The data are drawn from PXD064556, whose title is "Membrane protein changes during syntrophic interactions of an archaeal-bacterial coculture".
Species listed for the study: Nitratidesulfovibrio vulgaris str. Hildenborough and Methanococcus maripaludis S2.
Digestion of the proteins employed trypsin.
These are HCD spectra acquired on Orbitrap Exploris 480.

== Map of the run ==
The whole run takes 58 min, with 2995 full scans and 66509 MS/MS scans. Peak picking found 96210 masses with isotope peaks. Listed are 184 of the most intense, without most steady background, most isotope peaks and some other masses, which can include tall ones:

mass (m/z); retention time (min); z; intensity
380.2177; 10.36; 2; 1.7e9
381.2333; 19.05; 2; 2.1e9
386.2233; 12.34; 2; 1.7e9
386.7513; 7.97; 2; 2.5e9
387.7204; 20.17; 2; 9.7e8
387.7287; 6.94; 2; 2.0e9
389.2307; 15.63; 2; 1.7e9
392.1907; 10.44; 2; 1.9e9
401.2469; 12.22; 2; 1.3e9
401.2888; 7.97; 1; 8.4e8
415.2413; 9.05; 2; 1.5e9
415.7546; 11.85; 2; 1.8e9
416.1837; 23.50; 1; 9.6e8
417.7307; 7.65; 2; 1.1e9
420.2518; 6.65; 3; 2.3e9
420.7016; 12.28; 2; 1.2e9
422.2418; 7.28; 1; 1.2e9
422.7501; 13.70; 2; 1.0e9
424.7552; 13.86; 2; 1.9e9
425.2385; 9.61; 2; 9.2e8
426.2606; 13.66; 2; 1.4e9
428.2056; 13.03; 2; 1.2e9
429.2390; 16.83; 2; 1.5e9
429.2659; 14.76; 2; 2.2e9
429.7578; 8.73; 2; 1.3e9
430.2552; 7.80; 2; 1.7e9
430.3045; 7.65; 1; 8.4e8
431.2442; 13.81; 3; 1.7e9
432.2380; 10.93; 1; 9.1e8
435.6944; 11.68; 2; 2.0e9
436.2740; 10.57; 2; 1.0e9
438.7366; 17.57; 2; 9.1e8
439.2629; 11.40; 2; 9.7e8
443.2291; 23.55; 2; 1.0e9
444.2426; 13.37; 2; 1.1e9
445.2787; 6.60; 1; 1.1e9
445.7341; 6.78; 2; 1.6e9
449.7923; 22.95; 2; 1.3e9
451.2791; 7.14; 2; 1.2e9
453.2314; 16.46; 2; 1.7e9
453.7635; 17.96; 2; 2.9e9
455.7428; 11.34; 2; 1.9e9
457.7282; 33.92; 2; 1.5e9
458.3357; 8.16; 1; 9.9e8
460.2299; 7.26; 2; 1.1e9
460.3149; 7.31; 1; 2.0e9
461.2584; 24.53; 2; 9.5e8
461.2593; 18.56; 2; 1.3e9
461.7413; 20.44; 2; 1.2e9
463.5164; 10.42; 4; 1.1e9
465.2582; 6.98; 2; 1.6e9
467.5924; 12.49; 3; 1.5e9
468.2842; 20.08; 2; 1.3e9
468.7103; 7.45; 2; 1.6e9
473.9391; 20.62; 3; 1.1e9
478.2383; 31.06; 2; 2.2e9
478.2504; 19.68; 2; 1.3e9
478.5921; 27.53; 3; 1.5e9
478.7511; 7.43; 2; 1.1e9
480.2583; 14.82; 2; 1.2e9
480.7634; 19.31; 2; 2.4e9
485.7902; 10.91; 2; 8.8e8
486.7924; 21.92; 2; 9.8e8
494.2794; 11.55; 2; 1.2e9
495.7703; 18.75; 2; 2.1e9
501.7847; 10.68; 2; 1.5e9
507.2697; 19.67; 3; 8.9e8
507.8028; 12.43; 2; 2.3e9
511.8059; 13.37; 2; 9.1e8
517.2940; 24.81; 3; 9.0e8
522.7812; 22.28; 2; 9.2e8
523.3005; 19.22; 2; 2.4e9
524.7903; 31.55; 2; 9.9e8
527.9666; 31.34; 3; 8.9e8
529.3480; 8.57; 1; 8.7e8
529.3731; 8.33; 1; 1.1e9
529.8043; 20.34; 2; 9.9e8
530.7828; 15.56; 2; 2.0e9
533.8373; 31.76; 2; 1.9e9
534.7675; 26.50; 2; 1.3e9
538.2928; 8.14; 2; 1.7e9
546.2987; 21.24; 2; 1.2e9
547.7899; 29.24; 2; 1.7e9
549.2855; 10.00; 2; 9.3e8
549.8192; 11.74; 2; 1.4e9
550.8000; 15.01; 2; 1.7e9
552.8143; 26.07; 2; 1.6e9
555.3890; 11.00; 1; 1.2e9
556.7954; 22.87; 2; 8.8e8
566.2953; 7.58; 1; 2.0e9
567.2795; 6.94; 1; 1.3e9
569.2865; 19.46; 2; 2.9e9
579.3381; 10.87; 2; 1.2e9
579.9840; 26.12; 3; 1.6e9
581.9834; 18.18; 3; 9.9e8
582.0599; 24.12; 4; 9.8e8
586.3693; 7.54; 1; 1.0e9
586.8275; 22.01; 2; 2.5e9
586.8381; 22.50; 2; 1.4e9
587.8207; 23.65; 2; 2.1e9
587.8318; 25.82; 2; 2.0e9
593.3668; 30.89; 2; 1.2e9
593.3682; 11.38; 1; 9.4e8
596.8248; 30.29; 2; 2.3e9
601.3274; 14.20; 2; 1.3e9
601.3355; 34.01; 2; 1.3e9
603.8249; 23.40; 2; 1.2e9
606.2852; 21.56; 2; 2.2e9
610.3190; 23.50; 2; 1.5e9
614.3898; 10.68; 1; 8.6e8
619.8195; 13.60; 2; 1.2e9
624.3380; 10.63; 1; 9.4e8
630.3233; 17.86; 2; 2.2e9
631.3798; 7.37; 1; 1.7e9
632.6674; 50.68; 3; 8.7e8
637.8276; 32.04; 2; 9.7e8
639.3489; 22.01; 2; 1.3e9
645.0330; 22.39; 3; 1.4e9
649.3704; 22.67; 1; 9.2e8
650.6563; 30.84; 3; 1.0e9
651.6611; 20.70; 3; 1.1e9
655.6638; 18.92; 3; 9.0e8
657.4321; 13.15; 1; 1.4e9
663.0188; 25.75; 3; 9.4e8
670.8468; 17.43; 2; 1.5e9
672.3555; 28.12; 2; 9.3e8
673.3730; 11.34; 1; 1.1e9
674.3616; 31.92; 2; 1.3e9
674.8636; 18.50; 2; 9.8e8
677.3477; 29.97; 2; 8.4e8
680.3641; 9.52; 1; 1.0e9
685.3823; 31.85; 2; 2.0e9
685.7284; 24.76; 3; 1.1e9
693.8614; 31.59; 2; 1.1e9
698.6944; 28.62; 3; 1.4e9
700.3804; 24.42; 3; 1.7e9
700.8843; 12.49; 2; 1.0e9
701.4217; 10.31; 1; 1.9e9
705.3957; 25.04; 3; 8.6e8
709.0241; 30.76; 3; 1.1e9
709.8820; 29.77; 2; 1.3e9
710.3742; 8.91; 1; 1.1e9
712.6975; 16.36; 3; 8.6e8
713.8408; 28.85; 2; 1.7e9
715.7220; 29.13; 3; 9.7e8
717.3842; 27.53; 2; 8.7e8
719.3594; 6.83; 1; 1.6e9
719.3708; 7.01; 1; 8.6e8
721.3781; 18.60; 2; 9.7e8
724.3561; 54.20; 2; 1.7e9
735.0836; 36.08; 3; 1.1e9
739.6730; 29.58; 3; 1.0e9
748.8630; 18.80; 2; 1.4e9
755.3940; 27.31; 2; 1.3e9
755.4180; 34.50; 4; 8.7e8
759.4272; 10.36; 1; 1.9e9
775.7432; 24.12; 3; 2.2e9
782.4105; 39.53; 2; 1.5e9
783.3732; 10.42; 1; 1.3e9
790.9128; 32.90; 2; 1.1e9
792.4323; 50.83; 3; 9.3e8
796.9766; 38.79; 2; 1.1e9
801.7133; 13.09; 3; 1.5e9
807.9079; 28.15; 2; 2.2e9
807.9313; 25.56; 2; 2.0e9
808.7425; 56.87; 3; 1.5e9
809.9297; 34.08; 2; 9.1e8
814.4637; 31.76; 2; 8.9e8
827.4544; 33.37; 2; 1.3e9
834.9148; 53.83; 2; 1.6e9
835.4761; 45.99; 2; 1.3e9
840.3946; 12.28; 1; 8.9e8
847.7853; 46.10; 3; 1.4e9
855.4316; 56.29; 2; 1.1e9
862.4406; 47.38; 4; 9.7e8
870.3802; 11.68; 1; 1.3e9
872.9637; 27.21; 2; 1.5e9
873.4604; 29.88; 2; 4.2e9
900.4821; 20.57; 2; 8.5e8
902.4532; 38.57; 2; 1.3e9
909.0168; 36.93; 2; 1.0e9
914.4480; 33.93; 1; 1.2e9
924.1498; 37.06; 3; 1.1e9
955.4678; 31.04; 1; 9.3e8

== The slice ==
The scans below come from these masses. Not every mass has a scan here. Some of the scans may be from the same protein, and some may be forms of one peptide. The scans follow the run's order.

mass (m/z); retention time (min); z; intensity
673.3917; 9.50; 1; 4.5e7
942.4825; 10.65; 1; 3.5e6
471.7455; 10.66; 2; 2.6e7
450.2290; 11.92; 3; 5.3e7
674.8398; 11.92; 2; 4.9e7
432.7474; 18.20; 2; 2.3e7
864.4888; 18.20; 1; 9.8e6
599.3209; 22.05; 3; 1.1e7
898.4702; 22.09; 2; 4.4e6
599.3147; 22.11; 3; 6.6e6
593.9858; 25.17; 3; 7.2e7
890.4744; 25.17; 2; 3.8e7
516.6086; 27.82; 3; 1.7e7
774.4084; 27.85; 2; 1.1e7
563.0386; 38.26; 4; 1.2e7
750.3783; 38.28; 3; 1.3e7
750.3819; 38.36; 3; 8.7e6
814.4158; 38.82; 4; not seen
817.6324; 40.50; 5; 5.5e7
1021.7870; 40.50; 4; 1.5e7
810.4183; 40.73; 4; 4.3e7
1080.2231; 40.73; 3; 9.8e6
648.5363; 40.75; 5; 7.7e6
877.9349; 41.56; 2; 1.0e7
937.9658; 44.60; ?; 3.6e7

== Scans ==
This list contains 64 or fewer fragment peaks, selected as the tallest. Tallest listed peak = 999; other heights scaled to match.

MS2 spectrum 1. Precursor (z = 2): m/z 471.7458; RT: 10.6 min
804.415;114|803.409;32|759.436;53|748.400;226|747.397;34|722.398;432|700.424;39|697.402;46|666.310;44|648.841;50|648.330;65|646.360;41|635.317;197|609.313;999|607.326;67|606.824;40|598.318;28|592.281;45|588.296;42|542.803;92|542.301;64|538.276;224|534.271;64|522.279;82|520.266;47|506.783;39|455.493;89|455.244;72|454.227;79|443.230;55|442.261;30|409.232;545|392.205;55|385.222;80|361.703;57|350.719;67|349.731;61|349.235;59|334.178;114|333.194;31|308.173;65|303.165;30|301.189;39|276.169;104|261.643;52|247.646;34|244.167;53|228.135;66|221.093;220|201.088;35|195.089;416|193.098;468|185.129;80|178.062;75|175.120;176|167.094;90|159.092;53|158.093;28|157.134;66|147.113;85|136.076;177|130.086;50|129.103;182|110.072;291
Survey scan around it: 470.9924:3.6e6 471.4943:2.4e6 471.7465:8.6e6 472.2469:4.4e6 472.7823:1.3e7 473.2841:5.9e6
Fragment annotation: 195.089: b2, 110.072: immonium H, 748.400: y7, 635.317: y6, 129.103: y1-H2O, 167.094: a2, 147.113: y1, 308.173: b3, 534.271: y5, 443.230: y8^2+, 159.092: immonium W, 130.086: y1-NH3, 592.281: b7-H2O, 333.194: y2
Proposed peptide: GHITGSGWK 95%
Source protein: Phosphoribosylaminoimidazole-succinocarboxamide synthase (purC, Q72DY4, Nitratidesulfovibrio vulgaris)
Further peaks fit a co-eluting peptide: GYIAEPHR (2+), giving 175.120: y1, 221.093: b2, 334.178: b3, 409.232: y3, 538.276: y4, 609.313: y5, 722.398: y6

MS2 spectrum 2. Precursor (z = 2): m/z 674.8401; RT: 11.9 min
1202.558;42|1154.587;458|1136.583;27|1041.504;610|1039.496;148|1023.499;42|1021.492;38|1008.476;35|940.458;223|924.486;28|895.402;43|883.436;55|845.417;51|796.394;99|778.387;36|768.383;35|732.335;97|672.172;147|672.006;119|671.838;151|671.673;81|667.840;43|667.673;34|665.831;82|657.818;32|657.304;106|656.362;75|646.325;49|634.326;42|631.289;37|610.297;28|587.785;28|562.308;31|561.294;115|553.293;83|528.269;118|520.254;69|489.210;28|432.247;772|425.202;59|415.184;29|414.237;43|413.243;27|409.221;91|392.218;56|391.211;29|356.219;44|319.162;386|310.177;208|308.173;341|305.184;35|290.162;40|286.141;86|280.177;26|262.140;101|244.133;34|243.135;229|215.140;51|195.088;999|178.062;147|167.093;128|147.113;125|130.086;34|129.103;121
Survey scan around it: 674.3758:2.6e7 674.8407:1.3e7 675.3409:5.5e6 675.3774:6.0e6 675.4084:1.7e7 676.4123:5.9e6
Relative to scan 1, this peptide measures about 406.19 Da heavier. The peaks in common include scan 1's b2, b3 and y1. Moved by the same mass, divided by the ion's charge: scan 1's y5 to 940.458 (y8 here), y6 to 1041.504 (y9 here), y7 to 1154.587 (y10 here), y8^2+ to 646.325 (y11^2+ here).
Fragment annotation: 195.088: b2, 1041.504: y9, 1154.587: y10, 308.173: b3, 940.458: y8, 310.177: y2, 1039.496: b10, 167.093: a2, 147.113: y1, 129.103: y1-H2O, 796.394: y6, 409.221: b4, 665.831: parent-H2O^2+, 520.254: b10^2+, 425.202: y3, 883.436: y7, 215.140: IT internal, 646.325: y11^2+, 1023.499: y9-H2O, 1202.558: b11, 290.162: b3-H2O, 1021.492: b10-H2O, 778.387: y6-H2O, 130.086: y1-NH3, 391.211: b4-H2O, 610.297: b7, 1136.583: y10-H2O, 280.177: a3
Proposed peptide: GHITGSGWKDYK 99%
Source protein: Phosphoribosylaminoimidazole-succinocarboxamide synthase (purC, Q72DY4, Nitratidesulfovibrio vulgaris)

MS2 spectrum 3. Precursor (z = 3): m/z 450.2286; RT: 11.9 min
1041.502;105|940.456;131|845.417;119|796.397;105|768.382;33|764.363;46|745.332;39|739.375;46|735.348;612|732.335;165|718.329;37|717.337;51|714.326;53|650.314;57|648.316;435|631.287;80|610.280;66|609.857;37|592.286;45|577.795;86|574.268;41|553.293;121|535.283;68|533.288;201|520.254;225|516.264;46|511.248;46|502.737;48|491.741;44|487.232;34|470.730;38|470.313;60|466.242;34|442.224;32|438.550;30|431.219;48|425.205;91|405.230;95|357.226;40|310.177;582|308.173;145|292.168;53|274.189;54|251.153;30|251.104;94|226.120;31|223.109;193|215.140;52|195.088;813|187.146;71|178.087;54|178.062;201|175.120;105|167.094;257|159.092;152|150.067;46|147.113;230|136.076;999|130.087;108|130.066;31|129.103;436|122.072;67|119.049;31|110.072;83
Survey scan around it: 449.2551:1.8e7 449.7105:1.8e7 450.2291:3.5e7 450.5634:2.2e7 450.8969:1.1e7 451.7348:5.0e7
The same neutral mass as scan 2, in a different charge state and at about the same time. Shared peaks include scan 2's b3, b10^2+, y1, y2, y3, y6, y8 and y9.
Fragment annotation: 136.076: immonium Y, 195.088: b2, 310.177: y2, 129.103: y1-H2O, 167.094: a2, 147.113: y1, 520.254: b10^2+, 159.092: immonium W, 308.173: b3, 940.456: y8, 130.087: y1-NH3, 796.397: y6, 1041.502: y9, 425.205: y3, 577.795: y10^2+, 110.072: immonium H, 187.146: IT-CO internal, 535.283: y4-H2O, 292.168: y2-H2O, 215.140: IT internal, 431.219: y11^3+, 511.248: b10-H2O^2+, 739.375: y5, 592.286: b7-H2O, 470.730: y8^2+, 487.232: GWKD internal, 466.242: b5, 442.224: y7^2+, 251.153: HI internal
Proposed peptide: GHITGSGWKDYK 99%
Source protein: Phosphoribosylaminoimidazole-succinocarboxamide synthase (purC, Q72DY4, Nitratidesulfovibrio vulgaris)
Further peaks fit a co-eluting peptide: YSDQMVR (2+), giving 175.120: y1, 251.104: b2, 274.189: y2, 405.230: y3, 533.288: y4, 648.316: y5, 735.348: y6

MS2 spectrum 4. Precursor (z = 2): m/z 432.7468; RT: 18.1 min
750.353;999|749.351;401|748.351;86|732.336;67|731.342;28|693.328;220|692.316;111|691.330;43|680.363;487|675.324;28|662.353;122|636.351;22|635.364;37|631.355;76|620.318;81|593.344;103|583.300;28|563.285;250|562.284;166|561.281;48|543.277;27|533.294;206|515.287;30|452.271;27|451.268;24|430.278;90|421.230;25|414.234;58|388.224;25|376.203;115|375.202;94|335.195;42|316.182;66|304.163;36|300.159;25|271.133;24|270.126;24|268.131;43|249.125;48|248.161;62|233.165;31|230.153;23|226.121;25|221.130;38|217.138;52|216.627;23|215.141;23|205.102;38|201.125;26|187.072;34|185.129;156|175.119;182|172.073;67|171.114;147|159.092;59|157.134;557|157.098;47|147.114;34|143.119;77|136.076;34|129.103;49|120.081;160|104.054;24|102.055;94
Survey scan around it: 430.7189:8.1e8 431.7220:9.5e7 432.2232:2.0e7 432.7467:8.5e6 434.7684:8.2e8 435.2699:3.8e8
Fragment annotation: 157.134: a2, 680.363: y6, 533.294: y5, 120.081: immonium F, 185.129: b2, 662.353: y6-H2O, 248.161: y2, 414.234: y4-H2O, 129.103: y1-H2O, 335.195: y3, 147.114: y1, 515.287: y5-H2O, 388.224: y7-H2O^2+, 230.153: y2-H2O, 216.627: y4^2+
Proposed peptide: ALFTPSTK 98%
Source protein: Phosphoribosylaminoimidazole-succinocarboxamide synthase (purC, Q72DY4, Nitratidesulfovibrio vulgaris)

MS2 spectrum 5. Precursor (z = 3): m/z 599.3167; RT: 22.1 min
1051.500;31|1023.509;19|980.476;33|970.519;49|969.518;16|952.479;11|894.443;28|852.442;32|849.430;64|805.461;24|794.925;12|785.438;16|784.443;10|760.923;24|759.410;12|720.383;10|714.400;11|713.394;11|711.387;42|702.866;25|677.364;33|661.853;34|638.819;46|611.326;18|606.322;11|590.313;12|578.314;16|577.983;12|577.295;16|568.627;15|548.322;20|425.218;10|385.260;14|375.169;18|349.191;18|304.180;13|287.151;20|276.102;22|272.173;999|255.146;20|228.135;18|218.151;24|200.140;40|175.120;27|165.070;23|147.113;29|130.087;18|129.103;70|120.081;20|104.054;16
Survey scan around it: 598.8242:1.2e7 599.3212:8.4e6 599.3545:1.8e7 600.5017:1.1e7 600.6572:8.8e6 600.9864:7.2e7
Fragment annotation: 711.387: y12^2+, 661.853: y11^2+, 677.364: y5, 175.120: y1, 760.923: y13^2+, 805.461: y6, 276.102: b2, 548.322: y4, 611.326: y10^2+, 375.169: b3, 104.054: immonium M, 578.314: parent-CH4SO^3+ iso1, 385.260: y3, 577.983: parent-CH4SO^3+
Proposed peptide: M(+15.99)QVVTSTDIKEYPLR 85%
Source protein: Phosphoribosylaminoimidazole-succinocarboxamide synthase (purC, Q72DY4, Nitratidesulfovibrio vulgaris)

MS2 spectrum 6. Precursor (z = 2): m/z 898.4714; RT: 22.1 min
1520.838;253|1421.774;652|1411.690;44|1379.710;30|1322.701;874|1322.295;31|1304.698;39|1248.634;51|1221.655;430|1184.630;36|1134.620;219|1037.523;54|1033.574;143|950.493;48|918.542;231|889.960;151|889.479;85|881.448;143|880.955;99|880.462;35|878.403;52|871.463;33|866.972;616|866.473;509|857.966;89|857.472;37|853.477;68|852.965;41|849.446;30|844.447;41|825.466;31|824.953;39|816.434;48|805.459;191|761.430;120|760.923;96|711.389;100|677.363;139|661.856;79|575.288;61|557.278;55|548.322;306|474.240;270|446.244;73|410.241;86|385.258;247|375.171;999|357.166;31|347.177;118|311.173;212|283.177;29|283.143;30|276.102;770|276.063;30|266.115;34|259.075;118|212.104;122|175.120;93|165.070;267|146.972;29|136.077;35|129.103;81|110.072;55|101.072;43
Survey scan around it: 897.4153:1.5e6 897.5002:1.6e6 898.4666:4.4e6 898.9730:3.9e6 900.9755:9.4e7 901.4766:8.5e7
Same neutral mass as scan 5, at another charge and at about the same time. The peaks in common include that scan's y1, y3, y4, y5, y6, y11^2+, y12^2+ and y13^2+.
Fragment annotation: 375.171: b3, 1322.701: y11, 276.102: b2, 1421.774: y12, 866.972: parent-CH4SO^2+ iso1, 866.473: parent-CH4SO^2+, 1221.655: y10, 548.322: y4, 474.240: b4, 1520.838: y13, 385.258: y3, 918.542: y7, 1134.620: y9, 311.173: b3-CH4SO, 805.459: y6, 889.960: parent-NH3^2+, 1033.574: y8, 677.363: y5, 212.104: b2-CH4SO, 761.430: y13^2+ iso1, 259.075: b2-NH3, 347.177: a3, 711.389: y12^2+, 760.923: y13^2+, 175.120: y1, 410.241: b4-CH4SO, 661.856: y11^2+, 446.244: a4, 575.288: b5, 557.278: b5-H2O, 878.403: b8, 816.434: y14-NH3^2+, 1411.690: b12, 101.072: immonium Q, 824.953: y14^2+, 1304.698: y11-H2O, 136.077: immonium Y
Proposed peptide: M(+15.99)QVVTSTDIKEYPLR 99%
Source protein: Phosphoribosylaminoimidazole-succinocarboxamide synthase (purC, Q72DY4, Nitratidesulfovibrio vulgaris)

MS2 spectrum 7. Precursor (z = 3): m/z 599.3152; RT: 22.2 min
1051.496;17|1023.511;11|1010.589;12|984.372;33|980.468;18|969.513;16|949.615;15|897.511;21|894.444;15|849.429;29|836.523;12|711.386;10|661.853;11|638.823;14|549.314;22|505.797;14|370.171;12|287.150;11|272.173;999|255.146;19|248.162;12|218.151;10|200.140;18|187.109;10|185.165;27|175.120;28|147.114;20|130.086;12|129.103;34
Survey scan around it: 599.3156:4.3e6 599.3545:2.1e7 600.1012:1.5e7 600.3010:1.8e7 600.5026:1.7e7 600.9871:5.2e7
Same neutral mass as scan 6, in a different charge state and at about the same time. Recurring here: scan 6's y1, y11^2+ and y12^2+.
Fragment annotation: 175.120: y1, 661.853: y11^2+, 711.386: y12^2+
Proposed peptide: M(+15.99)QVVTSTDIKEYPLR 60%
Source protein: Phosphoribosylaminoimidazole-succinocarboxamide synthase (purC, Q72DY4, Nitratidesulfovibrio vulgaris), if the peptide is right

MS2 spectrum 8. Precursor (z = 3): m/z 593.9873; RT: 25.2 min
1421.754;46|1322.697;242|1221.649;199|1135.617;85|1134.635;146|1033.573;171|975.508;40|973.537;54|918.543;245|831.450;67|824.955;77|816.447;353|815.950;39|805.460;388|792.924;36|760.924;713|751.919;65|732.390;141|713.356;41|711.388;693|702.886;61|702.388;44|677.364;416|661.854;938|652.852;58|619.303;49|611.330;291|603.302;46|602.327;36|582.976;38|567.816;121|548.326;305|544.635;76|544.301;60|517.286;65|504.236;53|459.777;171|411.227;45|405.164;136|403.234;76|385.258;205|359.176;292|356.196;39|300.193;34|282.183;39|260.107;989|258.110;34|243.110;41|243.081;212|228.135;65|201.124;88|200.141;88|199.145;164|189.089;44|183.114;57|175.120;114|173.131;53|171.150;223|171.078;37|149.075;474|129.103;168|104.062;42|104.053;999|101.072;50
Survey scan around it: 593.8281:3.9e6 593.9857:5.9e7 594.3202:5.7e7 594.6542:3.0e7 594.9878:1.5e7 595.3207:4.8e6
Against scan 6, this peptide measures about 15.99 Da lighter. The peaks in common include scan 6's y7, y8, y10, y11, y11^2+, y12^2+, y13^2+ and y14^2+. Moved by the same mass: scan 6's b2 to 260.107, b3 to 359.176.
Fragment annotation: 104.053: immonium M, 260.107: b2, 661.854: y11^2+, 760.924: y13^2+, 711.388: y12^2+, 677.364: y5, 805.460: y6, 816.447: y14-NH3^2+, 548.326: y4, 359.176: b3, 611.330: y10^2+, 918.543: y7, 1322.697: y11, 171.150: VV-CO internal, 243.081: b2-NH3, 385.258: y3, 1221.649: y10, 459.777: y7^2+, 1033.573: y8, 199.145: VV internal, 405.164: TSTD internal, 567.816: y9^2+, 175.120: y1, 201.124: VT internal, 200.141: QV-CO internal, 824.955: y14^2+, 403.234: y6^2+, 751.919: y13-H2O^2+, 228.135: QV internal, 517.286: y8^2+, 702.886: y12-H2O^2+ iso1, 652.852: y11-H2O^2+, 183.114: VT-H2O internal, 173.131: VT-CO internal, 101.072: immonium Q, 702.388: y12-H2O^2+, 189.089: TS internal, 815.950: y14-H2O^2+, 282.183: VVT-H2O internal, 171.078: TS-H2O internal, 602.327: y10-H2O^2+, 300.193: VVT internal
Proposed peptide: MQVVTSTDIKEYPLR 99%
Source protein: Phosphoribosylaminoimidazole-succinocarboxamide synthase (purC, Q72DY4, Nitratidesulfovibrio vulgaris)

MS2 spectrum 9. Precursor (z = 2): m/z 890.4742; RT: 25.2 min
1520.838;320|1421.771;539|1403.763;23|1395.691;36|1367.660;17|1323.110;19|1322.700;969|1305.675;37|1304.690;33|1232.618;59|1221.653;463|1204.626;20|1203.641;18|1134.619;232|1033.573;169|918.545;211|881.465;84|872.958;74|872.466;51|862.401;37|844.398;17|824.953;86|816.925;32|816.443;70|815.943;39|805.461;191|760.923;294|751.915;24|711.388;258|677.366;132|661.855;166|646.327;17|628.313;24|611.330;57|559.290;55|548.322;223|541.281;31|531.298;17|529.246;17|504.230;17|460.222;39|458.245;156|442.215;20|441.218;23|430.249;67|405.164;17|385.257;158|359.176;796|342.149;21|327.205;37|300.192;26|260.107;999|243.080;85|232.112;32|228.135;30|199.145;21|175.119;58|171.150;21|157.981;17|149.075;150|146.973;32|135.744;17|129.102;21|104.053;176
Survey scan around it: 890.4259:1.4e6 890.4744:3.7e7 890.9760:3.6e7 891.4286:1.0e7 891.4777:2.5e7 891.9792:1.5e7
Same neutral mass as scan 8, at another charge and at about the same time. Shared peaks include scan 8's y8, y10, y10^2+, y11, y11^2+, y12^2+, y13^2+ and y14^2+.
Fragment annotation: 260.107: b2, 1322.700: y11, 359.176: b3, 1421.771: y12, 1221.653: y10, 1520.838: y13, 760.923: y13^2+, 711.388: y12^2+, 1134.619: y9, 548.322: y4, 918.545: y7, 805.461: y6, 104.053: immonium M, 1033.573: y8, 661.855: y11^2+, 385.257: y3, 458.245: b4, 677.366: y5, 824.953: y14^2+, 243.080: b2-NH3, 881.465: parent-H2O^2+, 816.443: y14-NH3^2+, 430.249: a4, 1232.618: b11, 175.119: y1, 611.330: y10^2+, 559.290: b5, 815.943: y14-H2O^2+, 862.401: b8, 327.205: QVV internal, 1305.675: y11-NH3, 1395.691: b12, 1304.690: y11-H2O, 232.112: a2, 541.281: b5-H2O, 228.135: QV internal, 300.192: VVT internal, 628.313: b6-H2O, 751.915: y13-H2O^2+, 441.218: b4-NH3, 1403.763: y12-H2O, 171.150: VV-CO internal, 342.149: b3-NH3, 199.145: VV internal, 1204.626: y10-NH3, 1203.641: y10-H2O, 646.327: b6, 531.298: y4-NH3, 844.398: b8-H2O, 405.164: TSTD internal
Proposed peptide: MQVVTSTDIKEYPLR 99%
Source protein: Phosphoribosylaminoimidazole-succinocarboxamide synthase (purC, Q72DY4, Nitratidesulfovibrio vulgaris)

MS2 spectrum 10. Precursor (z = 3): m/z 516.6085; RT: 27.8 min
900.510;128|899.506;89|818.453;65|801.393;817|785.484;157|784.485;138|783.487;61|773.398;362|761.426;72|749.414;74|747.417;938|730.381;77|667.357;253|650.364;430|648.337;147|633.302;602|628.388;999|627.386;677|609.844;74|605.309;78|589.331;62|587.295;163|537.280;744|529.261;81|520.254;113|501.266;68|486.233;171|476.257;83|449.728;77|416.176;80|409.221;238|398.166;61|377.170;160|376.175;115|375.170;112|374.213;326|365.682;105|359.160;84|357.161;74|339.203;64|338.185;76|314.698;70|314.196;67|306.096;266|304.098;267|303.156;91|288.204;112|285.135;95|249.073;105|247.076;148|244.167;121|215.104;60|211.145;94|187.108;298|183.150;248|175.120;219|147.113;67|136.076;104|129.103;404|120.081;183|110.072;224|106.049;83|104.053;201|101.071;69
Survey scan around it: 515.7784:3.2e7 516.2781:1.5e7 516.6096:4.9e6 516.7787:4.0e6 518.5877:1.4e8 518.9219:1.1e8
Fragment annotation: 747.417: y6, 801.393: b7, 537.280: y4, 633.302: b5, 650.364: y5, 773.398: a7, 374.213: y6^2+, 187.108: a2, 667.357: y11^2+, 183.150: PL-CO internal, 409.221: y3, 175.120: y1, 120.081: immonium F, 486.233: b4, 520.254: y4-NH3, 365.682: b6^2+, 136.076: immonium Y, 211.145: PL internal, 605.309: a5, 449.728: b8^2+, 338.185: y2, 609.844: y10^2+, 101.071: immonium Q, 818.453: y7, 339.203: PLQ internal, 215.104: b2
Proposed peptide: DVDRFPAPLQAYR 99%
Source protein: Phosphoribosylaminoimidazole-succinocarboxamide synthase (purC, Q72DY4, Nitratidesulfovibrio vulgaris)

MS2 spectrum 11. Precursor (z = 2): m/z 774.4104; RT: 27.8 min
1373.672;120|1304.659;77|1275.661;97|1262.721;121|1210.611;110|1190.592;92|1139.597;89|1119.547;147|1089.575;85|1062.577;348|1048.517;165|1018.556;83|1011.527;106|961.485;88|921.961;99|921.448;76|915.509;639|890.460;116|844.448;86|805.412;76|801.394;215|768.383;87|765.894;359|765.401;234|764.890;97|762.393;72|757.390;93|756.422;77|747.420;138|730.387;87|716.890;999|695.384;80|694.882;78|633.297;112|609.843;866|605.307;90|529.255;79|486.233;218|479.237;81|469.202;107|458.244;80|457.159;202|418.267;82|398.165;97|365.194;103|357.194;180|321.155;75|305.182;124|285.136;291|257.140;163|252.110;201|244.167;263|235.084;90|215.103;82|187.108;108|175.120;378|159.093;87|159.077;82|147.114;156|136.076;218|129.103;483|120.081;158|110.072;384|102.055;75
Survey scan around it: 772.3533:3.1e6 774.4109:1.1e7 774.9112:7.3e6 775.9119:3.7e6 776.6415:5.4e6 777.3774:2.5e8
Same neutral mass as scan 10, in a different charge state and at about the same time. Recurring here: scan 10's b2, b4, b5, b7, y1, y6 and y10^2+.
Fragment annotation: 716.890: y12^2+, 609.843: y10^2+, 915.509: y8, 175.120: y1, 765.894: parent-NH3^2+, 1062.577: y9, 765.401: parent-H2O^2+, 486.233: b4, 136.076: immonium Y, 801.394: b7, 120.081: immonium F, 747.420: y6, 1373.672: b12, 633.297: b5, 1210.611: b11, 187.108: a2, 469.202: b4-NH3, 1011.527: b9, 605.307: a5, 1139.597: b10, 730.387: y6-NH3, 215.103: b2, 321.155: y2-NH3
Proposed peptide: DVDRFPAPLQAYR 99%
Source protein: Phosphoribosylaminoimidazole-succinocarboxamide synthase (purC, Q72DY4, Nitratidesulfovibrio vulgaris)
Further peaks fit a co-eluting peptide: EASAAASAQLEDMVR (2+), giving 961.485: y8, 1048.517: y9, 1119.547: y10, 1190.592: y11

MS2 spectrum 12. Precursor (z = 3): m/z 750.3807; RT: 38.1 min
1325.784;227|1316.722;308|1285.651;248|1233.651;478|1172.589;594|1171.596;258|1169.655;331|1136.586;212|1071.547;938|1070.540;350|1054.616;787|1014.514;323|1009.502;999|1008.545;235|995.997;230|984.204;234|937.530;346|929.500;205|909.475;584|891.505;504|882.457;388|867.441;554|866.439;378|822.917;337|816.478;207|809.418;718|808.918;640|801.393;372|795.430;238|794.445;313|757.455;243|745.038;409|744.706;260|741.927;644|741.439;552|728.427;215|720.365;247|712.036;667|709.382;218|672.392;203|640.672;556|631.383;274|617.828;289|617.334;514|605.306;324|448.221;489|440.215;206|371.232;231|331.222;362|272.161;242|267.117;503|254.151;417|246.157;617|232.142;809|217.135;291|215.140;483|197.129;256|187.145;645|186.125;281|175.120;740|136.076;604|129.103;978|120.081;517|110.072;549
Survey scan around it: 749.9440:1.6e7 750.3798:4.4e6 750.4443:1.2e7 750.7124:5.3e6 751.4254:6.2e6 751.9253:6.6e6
Fragment annotation: 1009.502: b17^2+, 232.142: y2, 175.120: y1, 809.418: y14^2+ iso1, 712.036: y18^3+, 808.918: y14^2+, 136.076: immonium Y, 640.672: y16^3+, 120.081: immonium F, 745.038: parent-NH3^3+ iso1, 882.457: y15^2+, 801.393: b7, 822.917: b14^2+, 605.306: y5, 744.706: parent-NH3^3+
Proposed peptide: DVDRFPAPLQAYRDMLEGR 90%
Source protein: Phosphoribosylaminoimidazole-succinocarboxamide synthase (purC, Q72DY4, Nitratidesulfovibrio vulgaris)
Further peaks fit a co-eluting peptide: ATVVLFEGVTPGAVDYSAVVQK (3+), giving 272.161: b3, 371.232: b4, 631.383: b6, 794.445: y7, 909.475: y8, 1008.545: y9, 1233.651: y12

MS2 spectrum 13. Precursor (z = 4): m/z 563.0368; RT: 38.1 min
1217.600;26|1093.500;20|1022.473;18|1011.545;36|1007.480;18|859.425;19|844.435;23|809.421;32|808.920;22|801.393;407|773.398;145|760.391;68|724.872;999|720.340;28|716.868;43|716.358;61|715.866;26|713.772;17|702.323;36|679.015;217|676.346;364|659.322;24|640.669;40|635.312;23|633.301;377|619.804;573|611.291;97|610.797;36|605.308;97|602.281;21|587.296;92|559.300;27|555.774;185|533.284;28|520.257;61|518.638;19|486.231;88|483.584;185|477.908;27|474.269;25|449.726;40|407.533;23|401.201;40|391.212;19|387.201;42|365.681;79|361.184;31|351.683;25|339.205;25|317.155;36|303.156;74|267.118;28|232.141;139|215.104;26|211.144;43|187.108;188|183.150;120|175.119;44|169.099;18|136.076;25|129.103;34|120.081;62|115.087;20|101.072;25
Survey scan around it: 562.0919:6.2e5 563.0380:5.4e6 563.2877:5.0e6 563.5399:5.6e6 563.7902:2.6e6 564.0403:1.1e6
The same neutral mass as scan 12, in a different charge state and at about the same time. Shared peaks include that scan's b7, y1, y2, y5, y14^2+ and y16^3+.
Fragment annotation: 724.872: y12^2+, 619.804: y10^2+, 801.393: b7, 633.301: b5, 676.346: y11^2+, 679.015: y17^3+, 187.108: a2, 483.584: y12^3+, 555.774: y9^2+, 773.398: a7, 232.141: y2, 183.150: PL-CO internal, 611.291: y10-NH3^2+, 605.308: y5, 587.296: y5-H2O, 486.231: b4, 365.681: b6^2+, 303.156: y5^2+, 760.391: y13^2+, 120.081: immonium F, 520.257: y8^2+, 716.358: y12-NH3^2+, 175.119: y1, 211.144: PL internal, 401.201: b7^2+, 449.726: b8^2+, 640.669: y16^3+, 702.323: y6-H2O, 317.155: b5^2+, 610.797: y10-H2O^2+, 809.421: y14^2+ iso1, 361.184: y3, 720.340: y6, 715.866: y12-H2O^2+, 215.104: b2, 136.076: immonium Y, 339.205: PLQ internal, 474.269: y4, 101.072: immonium Q, 808.920: y14^2+, 1093.500: y9-NH3, 391.212: AYR internal, 1022.473: y8-NH3, 169.099: PA internal
Proposed peptide: DVDRFPAPLQAYRDMLEGR 99%
Source protein: Phosphoribosylaminoimidazole-succinocarboxamide synthase (purC, Q72DY4, Nitratidesulfovibrio vulgaris)

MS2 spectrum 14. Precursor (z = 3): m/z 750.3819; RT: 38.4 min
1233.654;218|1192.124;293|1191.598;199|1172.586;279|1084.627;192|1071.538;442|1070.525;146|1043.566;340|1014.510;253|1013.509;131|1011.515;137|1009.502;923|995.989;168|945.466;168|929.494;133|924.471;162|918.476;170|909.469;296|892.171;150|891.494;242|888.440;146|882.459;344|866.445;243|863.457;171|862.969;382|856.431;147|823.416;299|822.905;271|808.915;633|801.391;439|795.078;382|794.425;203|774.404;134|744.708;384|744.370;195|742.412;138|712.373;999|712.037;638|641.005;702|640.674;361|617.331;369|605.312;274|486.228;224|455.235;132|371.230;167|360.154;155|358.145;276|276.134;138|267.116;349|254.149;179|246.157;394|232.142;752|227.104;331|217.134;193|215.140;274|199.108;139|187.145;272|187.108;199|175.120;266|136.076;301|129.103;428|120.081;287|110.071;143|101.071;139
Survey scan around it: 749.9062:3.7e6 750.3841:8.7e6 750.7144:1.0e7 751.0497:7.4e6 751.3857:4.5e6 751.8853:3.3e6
The same precursor as scan 12 and at about the same time. The peaks in common include scan 12's b17^2+, y1, y2, y5, y14^2+, y15^2+, y16^3+ and y18^3+.
Fragment annotation: 712.373: y18^3+ iso1, 1009.502: b17^2+, 232.142: y2, 641.005: y16^3+ iso1, 712.037: y18^3+, 808.915: y14^2+, 801.391: b7, 744.708: parent-NH3^3+, 640.674: y16^3+, 882.459: y15^2+, 136.076: immonium Y, 120.081: immonium F, 605.312: y5, 822.905: b14^2+, 175.120: y1, 486.228: b4, 187.108: a2, 744.370: parent-H2O^3+, 888.440: b15^2+, 101.071: immonium Q, 1011.515: b9
Proposed peptide: DVDRFPAPLQAYRDMLEGR 90%
Source protein: Phosphoribosylaminoimidazole-succinocarboxamide synthase (purC, Q72DY4, Nitratidesulfovibrio vulgaris)

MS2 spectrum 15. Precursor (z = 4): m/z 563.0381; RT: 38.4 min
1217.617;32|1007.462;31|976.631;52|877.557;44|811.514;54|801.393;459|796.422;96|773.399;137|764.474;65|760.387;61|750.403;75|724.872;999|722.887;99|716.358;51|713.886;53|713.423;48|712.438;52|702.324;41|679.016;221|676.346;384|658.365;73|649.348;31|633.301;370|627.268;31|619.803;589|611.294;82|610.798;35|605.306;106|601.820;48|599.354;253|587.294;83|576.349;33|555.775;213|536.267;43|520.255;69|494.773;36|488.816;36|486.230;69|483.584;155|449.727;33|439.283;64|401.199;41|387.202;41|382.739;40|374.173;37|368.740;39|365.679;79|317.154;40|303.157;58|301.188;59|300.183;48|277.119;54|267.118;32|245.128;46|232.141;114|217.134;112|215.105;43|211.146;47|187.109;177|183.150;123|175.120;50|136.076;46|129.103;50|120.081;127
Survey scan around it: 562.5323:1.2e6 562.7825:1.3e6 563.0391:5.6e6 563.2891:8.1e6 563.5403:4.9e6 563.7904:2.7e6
Same neutral mass as scan 14, at another charge and at about the same time. The peaks in common include that scan's b4, b7, y1, y2 and y5.
Fragment annotation: 724.872: y12^2+, 619.803: y10^2+, 801.393: b7, 676.346: y11^2+, 633.301: b5, 679.016: y17^3+, 555.775: y9^2+, 187.109: a2, 483.584: y12^3+, 773.399: a7, 120.081: immonium F, 183.150: PL-CO internal, 232.141: y2, 217.134: FP-CO internal, 605.306: y5, 587.294: y5-H2O, 611.294: y10-NH3^2+, 365.679: b6^2+, 486.230: b4, 520.255: y8^2+, 760.387: y13^2+, 303.157: y5^2+, 716.358: y12-NH3^2+, 175.120: y1, 211.146: PL internal, 136.076: immonium Y, 245.128: FP internal, 215.105: b2, 401.199: b7^2+, 702.324: y6-H2O, 317.154: b5^2+, 374.173: MLE internal, 610.798: y10-H2O^2+, 449.727: b8^2+
Proposed peptide: DVDRFPAPLQAYRDMLEGR 99%
Source protein: Phosphoribosylaminoimidazole-succinocarboxamide synthase (purC, Q72DY4, Nitratidesulfovibrio vulgaris)

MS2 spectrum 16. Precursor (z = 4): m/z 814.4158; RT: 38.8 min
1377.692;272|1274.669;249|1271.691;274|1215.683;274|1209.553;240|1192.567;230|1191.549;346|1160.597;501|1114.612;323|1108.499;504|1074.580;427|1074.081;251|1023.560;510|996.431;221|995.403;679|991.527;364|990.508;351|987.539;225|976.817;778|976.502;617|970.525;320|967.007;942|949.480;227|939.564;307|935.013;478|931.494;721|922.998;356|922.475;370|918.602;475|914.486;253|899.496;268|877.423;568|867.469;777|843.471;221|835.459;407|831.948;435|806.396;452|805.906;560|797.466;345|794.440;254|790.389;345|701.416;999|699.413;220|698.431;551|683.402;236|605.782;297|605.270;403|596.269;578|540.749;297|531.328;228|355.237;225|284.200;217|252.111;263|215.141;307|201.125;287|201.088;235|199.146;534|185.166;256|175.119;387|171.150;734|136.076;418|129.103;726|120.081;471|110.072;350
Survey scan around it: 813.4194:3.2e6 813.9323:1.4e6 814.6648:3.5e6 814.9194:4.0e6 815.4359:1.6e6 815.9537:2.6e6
Fragment annotation: 967.007: y17^2+, 867.469: y15^2+, 931.494: y16^2+, 995.403: b9, 596.269: b11-H2O^2+, 1023.560: y18^2+, 1108.499: b10, 935.013: y17-CH4SO^2+, 831.948: y14^2+, 1074.580: y19^2+ iso1, 835.459: y15-CH4SO^2+, 605.270: b11^2+, 175.119: y1, 922.475: y16-H2O^2+, 922.998: y16-NH3^2+, 110.072: immonium H, 1191.549: b11-H2O, 970.525: y8-NH3, 899.496: y16-CH4SO^2+, 1074.081: y19^2+, 1209.553: b11, 201.088: b2, 531.328: y4, 987.539: y8
Proposed peptide: AELGEHDENITLAQAETM(+15.99)LGKDLLDKVER 90%
Source protein: Phosphoribosylaminoimidazole-succinocarboxamide synthase (purC, Q72DY4, Nitratidesulfovibrio vulgaris)

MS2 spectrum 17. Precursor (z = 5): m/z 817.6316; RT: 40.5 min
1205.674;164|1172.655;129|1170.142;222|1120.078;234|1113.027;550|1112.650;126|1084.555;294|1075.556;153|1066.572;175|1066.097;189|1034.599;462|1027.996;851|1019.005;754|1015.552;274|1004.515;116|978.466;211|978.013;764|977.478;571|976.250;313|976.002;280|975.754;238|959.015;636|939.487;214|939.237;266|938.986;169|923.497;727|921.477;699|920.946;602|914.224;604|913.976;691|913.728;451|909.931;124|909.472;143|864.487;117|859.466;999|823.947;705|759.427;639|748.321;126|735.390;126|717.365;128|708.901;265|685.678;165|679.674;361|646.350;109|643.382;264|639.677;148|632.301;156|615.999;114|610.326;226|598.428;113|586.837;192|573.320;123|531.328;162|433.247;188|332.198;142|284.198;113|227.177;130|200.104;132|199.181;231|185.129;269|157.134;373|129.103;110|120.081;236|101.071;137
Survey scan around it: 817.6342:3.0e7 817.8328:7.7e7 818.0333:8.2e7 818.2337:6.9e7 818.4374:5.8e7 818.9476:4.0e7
Fragment annotation: 859.466: y15^2+, 1027.996: b19^2+, 1019.005: b19-H2O^2+, 923.497: y16^2+, 823.947: y14^2+, 959.015: y17^2+, 920.946: b17^2+, 977.478: b18^2+, 157.134: a2, 1084.555: b20^2+, 1015.552: y18^2+, 185.129: b2, 708.901: y12^2+, 643.382: y11^2+, 120.081: immonium F, 1120.078: b21^2+, 199.181: LL-CO internal, 586.837: y10^2+, 433.247: b4, 685.678: b19^3+, 531.328: y4, 1075.556: b20-H2O^2+, 639.677: y17^3+, 332.198: b3, 101.071: immonium Q, 200.104: AQ internal, 227.177: LL internal, 1172.655: y10, 573.320: y15^3+, 615.999: y16^3+, 646.350: y5
Proposed peptide: ALFTPSTKAELGEHDENITLAQAETMLGKDLLDKVER 90%
Source protein: Phosphoribosylaminoimidazole-succinocarboxamide synthase (purC, Q72DY4, Nitratidesulfovibrio vulgaris)

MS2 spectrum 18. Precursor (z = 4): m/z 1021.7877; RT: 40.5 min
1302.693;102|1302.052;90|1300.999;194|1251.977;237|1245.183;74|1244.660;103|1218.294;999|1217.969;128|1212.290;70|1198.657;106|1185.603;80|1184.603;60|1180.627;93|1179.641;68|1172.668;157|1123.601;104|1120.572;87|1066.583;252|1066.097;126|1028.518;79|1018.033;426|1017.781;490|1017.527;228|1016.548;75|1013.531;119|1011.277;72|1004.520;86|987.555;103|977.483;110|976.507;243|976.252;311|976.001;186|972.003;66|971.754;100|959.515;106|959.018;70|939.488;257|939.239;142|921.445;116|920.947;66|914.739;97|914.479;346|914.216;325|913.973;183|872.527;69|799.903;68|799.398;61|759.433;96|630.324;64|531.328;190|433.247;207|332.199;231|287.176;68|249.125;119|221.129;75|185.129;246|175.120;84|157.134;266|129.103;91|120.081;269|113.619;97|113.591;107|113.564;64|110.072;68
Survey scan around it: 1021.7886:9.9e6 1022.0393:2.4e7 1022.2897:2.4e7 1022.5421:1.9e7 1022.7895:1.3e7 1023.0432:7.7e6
Same neutral mass as scan 17, at another charge and at about the same time. Shared peaks include scan 17's b2, b3, b4, b17^2+, b18^2+, y4, y10 and y17^2+.
Fragment annotation: 1017.781: parent-NH3^4+ iso1, 1018.033: parent-NH3^4+ iso2, 914.479: y16-H2O^2+, 120.081: immonium F, 157.134: a2, 185.129: b2, 332.199: b3, 1017.527: parent-NH3^4+, 433.247: b4, 531.328: y4, 1172.668: y10, 1217.969: y33^3+, 1013.531: y27^3+, 921.445: b17^2+ iso1, 977.483: b18^2+, 1198.657: b12-H2O, 959.515: y17^2+ iso1, 987.555: y8, 759.433: y6, 175.120: y1, 1185.603: y32^3+, 959.018: y17^2+, 872.527: y7, 799.903: b15^2+ iso1, 1179.641: y21^2+, 110.072: immonium H, 920.947: b17^2+, 799.398: b15^2+
Proposed peptide: ALFTPSTKAELGEHDENITLAQAETMLGKDLLDKVER 90%
Source protein: Phosphoribosylaminoimidazole-succinocarboxamide synthase (purC, Q72DY4, Nitratidesulfovibrio vulgaris)

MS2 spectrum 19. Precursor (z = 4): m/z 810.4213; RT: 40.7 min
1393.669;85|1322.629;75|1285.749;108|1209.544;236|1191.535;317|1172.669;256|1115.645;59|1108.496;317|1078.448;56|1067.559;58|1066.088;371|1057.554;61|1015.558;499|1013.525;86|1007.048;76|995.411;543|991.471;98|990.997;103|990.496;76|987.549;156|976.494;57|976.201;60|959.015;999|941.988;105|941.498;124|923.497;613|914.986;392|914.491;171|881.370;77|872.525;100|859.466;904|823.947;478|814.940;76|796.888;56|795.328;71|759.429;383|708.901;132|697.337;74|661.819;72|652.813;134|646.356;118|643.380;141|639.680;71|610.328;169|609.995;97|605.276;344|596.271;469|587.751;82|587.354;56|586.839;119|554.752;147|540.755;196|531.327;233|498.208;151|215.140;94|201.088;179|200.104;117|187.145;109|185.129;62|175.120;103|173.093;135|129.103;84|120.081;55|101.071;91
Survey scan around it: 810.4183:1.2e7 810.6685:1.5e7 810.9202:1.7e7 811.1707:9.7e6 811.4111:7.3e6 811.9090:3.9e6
Against scan 16, this peptide measures about 15.98 Da lighter. Recurring here: scan 16's b2, b9, b10, b11, b11^2+, y1, y4 and y8. Moved by the same mass, divided by the ion's charge: scan 16's y14^2+ to 823.947, y15^2+ to 859.466, y16^2+ to 923.497, y17^2+ to 959.015, y18^2+ to 1015.558.
Fragment annotation: 959.015: y17^2+, 859.466: y15^2+, 923.497: y16^2+, 995.411: b9, 1015.558: y18^2+, 823.947: y14^2+, 596.271: b11-H2O^2+, 914.986: y16-NH3^2+, 1066.088: y19^2+, 605.276: b11^2+, 1108.496: b10, 1191.535: b11-H2O, 1172.669: y10, 1209.544: b11, 531.327: y4, 201.088: b2, 914.491: y16-H2O^2+, 987.549: y8, 498.208: b9^2+, 554.752: b10^2+, 643.380: y11^2+, 173.093: a2, 652.813: b12-H2O^2+, 708.901: y12^2+, 586.839: y10^2+, 646.356: y5, 200.104: AQ internal, 187.145: IT-CO internal, 1285.749: y11, 175.120: y1, 872.525: y7, 215.140: IT internal, 101.071: immonium Q, 1013.525: y27^3+, 1393.669: b13, 881.370: b8, 814.940: y14-H2O^2+, 1007.048: y18-NH3^2+, 1322.629: b12, 697.337: b13^2+, 661.819: b12^2+, 639.680: y17^3+, 185.129: LA internal, 1115.645: y9, 796.888: b15^2+
Proposed peptide: AELGEHDENITLAQAETMLGKDLLDKVER 99%
Source protein: Phosphoribosylaminoimidazole-succinocarboxamide synthase (purC, Q72DY4, Nitratidesulfovibrio vulgaris)

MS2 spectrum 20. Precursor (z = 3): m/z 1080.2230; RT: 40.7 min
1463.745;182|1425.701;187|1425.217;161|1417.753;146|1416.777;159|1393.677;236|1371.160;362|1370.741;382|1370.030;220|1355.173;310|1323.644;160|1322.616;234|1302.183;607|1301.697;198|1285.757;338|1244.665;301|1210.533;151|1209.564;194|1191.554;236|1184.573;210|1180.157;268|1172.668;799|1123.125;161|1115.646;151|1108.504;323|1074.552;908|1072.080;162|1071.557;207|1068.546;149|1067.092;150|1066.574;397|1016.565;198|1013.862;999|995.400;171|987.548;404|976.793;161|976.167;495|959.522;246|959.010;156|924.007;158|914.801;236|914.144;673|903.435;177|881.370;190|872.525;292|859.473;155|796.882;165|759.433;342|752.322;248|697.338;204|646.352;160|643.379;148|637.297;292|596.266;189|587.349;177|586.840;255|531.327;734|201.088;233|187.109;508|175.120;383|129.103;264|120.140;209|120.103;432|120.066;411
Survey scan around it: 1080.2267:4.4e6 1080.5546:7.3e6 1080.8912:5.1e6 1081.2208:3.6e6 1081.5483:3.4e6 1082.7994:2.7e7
Same neutral mass as scan 19, in a different charge state and at about the same time. Recurring here: that scan's y8, y9, y10, y10^2+, y11, y11^2+, y15^2+ and y17^2+.
Fragment annotation: 1074.552: parent-NH3^3+, 1172.668: y10, 531.327: y4, 987.548: y8, 175.120: y1, 759.433: y6, 1285.757: y11, 1108.504: b10, 872.525: y7, 637.297: b6, 586.840: y10^2+, 752.322: b7, 1393.677: b13, 1322.616: b12, 201.088: b2, 697.338: b13^2+, 1301.697: y23^2+, 881.370: b8, 596.266: b11-H2O^2+, 1425.701: y25-H2O^2+, 995.400: b9, 796.882: b15^2+, 646.352: y5, 1416.777: y12, 959.010: y17^2+, 859.473: y15^2+, 1115.646: y9, 643.379: y11^2+
Proposed peptide: AELGEHDENITLAQAETMLGKDLLDKVER 99%
Source protein: Phosphoribosylaminoimidazole-succinocarboxamide synthase (purC, Q72DY4, Nitratidesulfovibrio vulgaris)

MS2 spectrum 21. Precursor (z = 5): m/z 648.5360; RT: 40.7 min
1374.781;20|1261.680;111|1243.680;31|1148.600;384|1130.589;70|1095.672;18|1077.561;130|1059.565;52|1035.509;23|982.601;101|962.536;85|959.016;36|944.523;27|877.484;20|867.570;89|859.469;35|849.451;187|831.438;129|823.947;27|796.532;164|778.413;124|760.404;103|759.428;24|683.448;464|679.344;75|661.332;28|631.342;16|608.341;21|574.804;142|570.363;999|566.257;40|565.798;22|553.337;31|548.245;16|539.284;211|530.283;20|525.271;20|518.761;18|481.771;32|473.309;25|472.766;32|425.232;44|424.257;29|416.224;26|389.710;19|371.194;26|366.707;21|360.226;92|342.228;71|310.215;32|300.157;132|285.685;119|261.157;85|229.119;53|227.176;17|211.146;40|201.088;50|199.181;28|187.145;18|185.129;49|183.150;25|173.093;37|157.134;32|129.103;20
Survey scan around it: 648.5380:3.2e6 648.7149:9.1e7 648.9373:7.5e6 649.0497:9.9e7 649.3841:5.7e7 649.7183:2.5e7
The same neutral mass as scan 20, in a different charge state and at about the same time. The peaks in common include scan 20's b2, y15^2+ and y17^2+.
Fragment annotation: 201.088: b2, 173.093: a2, 959.016: y17^2+, 859.469: y15^2+, 823.947: y14^2+, 371.194: b4
Proposed peptide: AELGEHDENITLAQAETMLGKDLLDKVER 60%
Source protein: Phosphoribosylaminoimidazole-succinocarboxamide synthase (purC, Q72DY4, Nitratidesulfovibrio vulgaris), if the peptide is right
Further peaks fit a co-eluting peptide: EAVEHIVALDAILPIVNK (3+), giving 261.157: y2, 300.157: b3, 360.226: y3, 473.309: y4, 566.257: b5, 570.363: y5, 679.344: b6, 683.448: y6, 778.413: b7, 796.532: y7, 849.451: b8, 867.570: y8, 962.536: b9, 982.601: y9, 1077.561: b10, 1148.600: b11, 1261.680: b12

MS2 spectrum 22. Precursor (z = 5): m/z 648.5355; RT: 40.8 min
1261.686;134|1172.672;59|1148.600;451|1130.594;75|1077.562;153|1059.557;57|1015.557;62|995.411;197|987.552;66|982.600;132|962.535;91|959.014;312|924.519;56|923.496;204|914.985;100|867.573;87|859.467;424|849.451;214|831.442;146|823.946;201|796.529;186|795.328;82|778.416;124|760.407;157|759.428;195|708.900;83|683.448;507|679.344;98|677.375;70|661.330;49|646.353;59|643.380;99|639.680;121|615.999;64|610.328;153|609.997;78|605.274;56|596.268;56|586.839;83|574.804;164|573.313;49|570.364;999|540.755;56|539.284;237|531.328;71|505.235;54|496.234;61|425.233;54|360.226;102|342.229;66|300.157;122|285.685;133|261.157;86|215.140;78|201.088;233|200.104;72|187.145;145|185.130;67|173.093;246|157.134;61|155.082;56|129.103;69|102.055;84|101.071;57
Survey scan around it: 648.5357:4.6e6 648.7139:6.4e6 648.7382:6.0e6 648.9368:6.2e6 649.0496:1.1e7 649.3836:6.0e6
The same neutral mass as scan 20, at another charge and at about the same time. Recurring here: scan 20's y4, y5, y8, y10, y10^2+, y11^2+, y15^2+ and y17^2+.
Fragment annotation: 859.467: y15^2+, 959.014: y17^2+, 173.093: a2, 201.088: b2, 923.496: y16^2+, 823.946: y14^2+, 995.411: b9, 639.680: y17^3+, 914.985: y16-NH3^2+, 643.380: y11^2+, 102.055: immonium E, 708.900: y12^2+, 586.839: y10^2+, 531.328: y4, 677.375: y18^3+, 987.552: y8, 615.999: y16^3+, 1015.557: y18^2+, 646.353: y5, 1172.672: y10, 101.071: immonium Q, 596.268: b11-H2O^2+, 605.274: b11^2+, 573.313: y15^3+
Proposed peptide: AELGEHDENITLAQAETMLGKDLLDKVER 99%
Source protein: Phosphoribosylaminoimidazole-succinocarboxamide synthase (purC, Q72DY4, Nitratidesulfovibrio vulgaris)
Further peaks fit a co-eluting peptide: EAVEHIVALDAILPIVNK (3+), giving 261.157: y2, 300.157: b3, 360.226: y3, 570.364: y5, 679.344: b6, 683.448: y6, 778.416: b7, 796.529: y7, 849.451: b8, 867.573: y8, 962.535: b9, 982.600: y9, 1077.562: b10, 1148.600: b11, 1261.686: b12

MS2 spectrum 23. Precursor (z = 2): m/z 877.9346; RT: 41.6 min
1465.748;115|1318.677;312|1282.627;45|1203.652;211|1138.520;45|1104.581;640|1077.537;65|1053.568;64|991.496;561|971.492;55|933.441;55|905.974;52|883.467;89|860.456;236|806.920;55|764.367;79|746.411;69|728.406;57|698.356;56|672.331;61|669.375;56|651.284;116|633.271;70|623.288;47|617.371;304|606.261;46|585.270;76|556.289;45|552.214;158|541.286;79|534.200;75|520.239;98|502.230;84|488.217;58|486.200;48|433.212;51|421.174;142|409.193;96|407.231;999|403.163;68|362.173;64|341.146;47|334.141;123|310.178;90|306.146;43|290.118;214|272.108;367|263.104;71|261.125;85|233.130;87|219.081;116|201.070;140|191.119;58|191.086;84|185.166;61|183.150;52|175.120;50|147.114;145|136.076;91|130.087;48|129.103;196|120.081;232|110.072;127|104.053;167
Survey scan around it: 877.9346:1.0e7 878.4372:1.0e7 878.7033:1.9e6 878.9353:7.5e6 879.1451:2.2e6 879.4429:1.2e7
Fragment annotation: 407.231: y3, 1104.581: y9, 991.496: y8, 272.108: b3-H2O, 1318.677: y11, 617.371: y5, 860.456: y7, 120.081: immonium F, 290.118: b3, 1203.652: y10, 129.103: y1-H2O, 104.053: immonium M, 552.214: b5, 147.114: y1, 421.174: SAFD internal, 201.070: b2-H2O, 334.141: AFD internal, 651.284: b6, 219.081: b2, 1465.748: y12, 136.076: immonium Y, 310.178: y2, 233.130: PY-CO internal, 261.125: PY internal, 191.086: a2, 764.367: b7, 534.200: b5-H2O, 263.104: FD internal, 633.271: b6-H2O, 746.411: y6, 362.173: FDV internal, 488.217: IMNE internal, 728.406: y6-H2O, 433.212: AFDV internal, 130.087: y1-NH3, 341.146: NEP internal, 623.288: a6, 306.146: SAF internal
Proposed peptide: MSAFDVIMNEPIPYK 99%
Source protein: Phosphoribosylaminoimidazole-succinocarboxamide synthase (purC, Q72DY4, Nitratidesulfovibrio vulgaris)

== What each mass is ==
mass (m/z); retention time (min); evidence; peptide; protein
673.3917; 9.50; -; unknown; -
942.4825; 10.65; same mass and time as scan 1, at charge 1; GHITGSGWK; purC
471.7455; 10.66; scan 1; GHITGSGWK; purC
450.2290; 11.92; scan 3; GHITGSGWKDYK; purC
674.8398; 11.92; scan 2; GHITGSGWKDYK; purC
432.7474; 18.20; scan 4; ALFTPSTK; purC
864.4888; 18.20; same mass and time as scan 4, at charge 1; ALFTPSTK; purC
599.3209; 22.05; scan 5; M(+15.99)QVVTSTDIKEYPLR; purC
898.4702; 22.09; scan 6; M(+15.99)QVVTSTDIKEYPLR; purC
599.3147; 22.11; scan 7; M(+15.99)QVVTSTDIKEYPLR (uncertain); purC, if the peptide is right
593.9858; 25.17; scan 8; MQVVTSTDIKEYPLR; purC
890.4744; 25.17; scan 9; MQVVTSTDIKEYPLR; purC
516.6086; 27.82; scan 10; DVDRFPAPLQAYR; purC
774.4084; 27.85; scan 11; DVDRFPAPLQAYR; purC
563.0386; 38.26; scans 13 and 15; DVDRFPAPLQAYRDMLEGR; purC
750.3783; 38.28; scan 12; DVDRFPAPLQAYRDMLEGR; purC
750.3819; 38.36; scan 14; DVDRFPAPLQAYRDMLEGR; purC
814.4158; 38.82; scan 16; AELGEHDENITLAQAETM(+15.99)LGKDLLDKVER; purC
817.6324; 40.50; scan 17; ALFTPSTKAELGEHDENITLAQAETMLGKDLLDKVER; purC
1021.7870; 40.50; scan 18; ALFTPSTKAELGEHDENITLAQAETMLGKDLLDKVER; purC
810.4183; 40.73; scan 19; AELGEHDENITLAQAETMLGKDLLDKVER; purC
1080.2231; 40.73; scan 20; AELGEHDENITLAQAETMLGKDLLDKVER; purC
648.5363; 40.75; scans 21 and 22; AELGEHDENITLAQAETMLGKDLLDKVER; purC
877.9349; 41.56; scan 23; MSAFDVIMNEPIPYK; purC
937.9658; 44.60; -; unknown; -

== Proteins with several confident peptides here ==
- Scans 1, 2, 3, 4, 5, 6, 8, 9, 10, 11, 12, 13, 14, 15, 16, 17, 18, 19, 20, 22 and 23: 9 peptides of Phosphoribosylaminoimidazole-succinocarboxamide synthase (purC, Q72DY4, Nitratidesulfovibrio vulgaris). These scans cover residues 1-15, 39-53, 80-98, 116-127 and 150-186 of its 298 residues. Scans 7 and 21 may belong here too.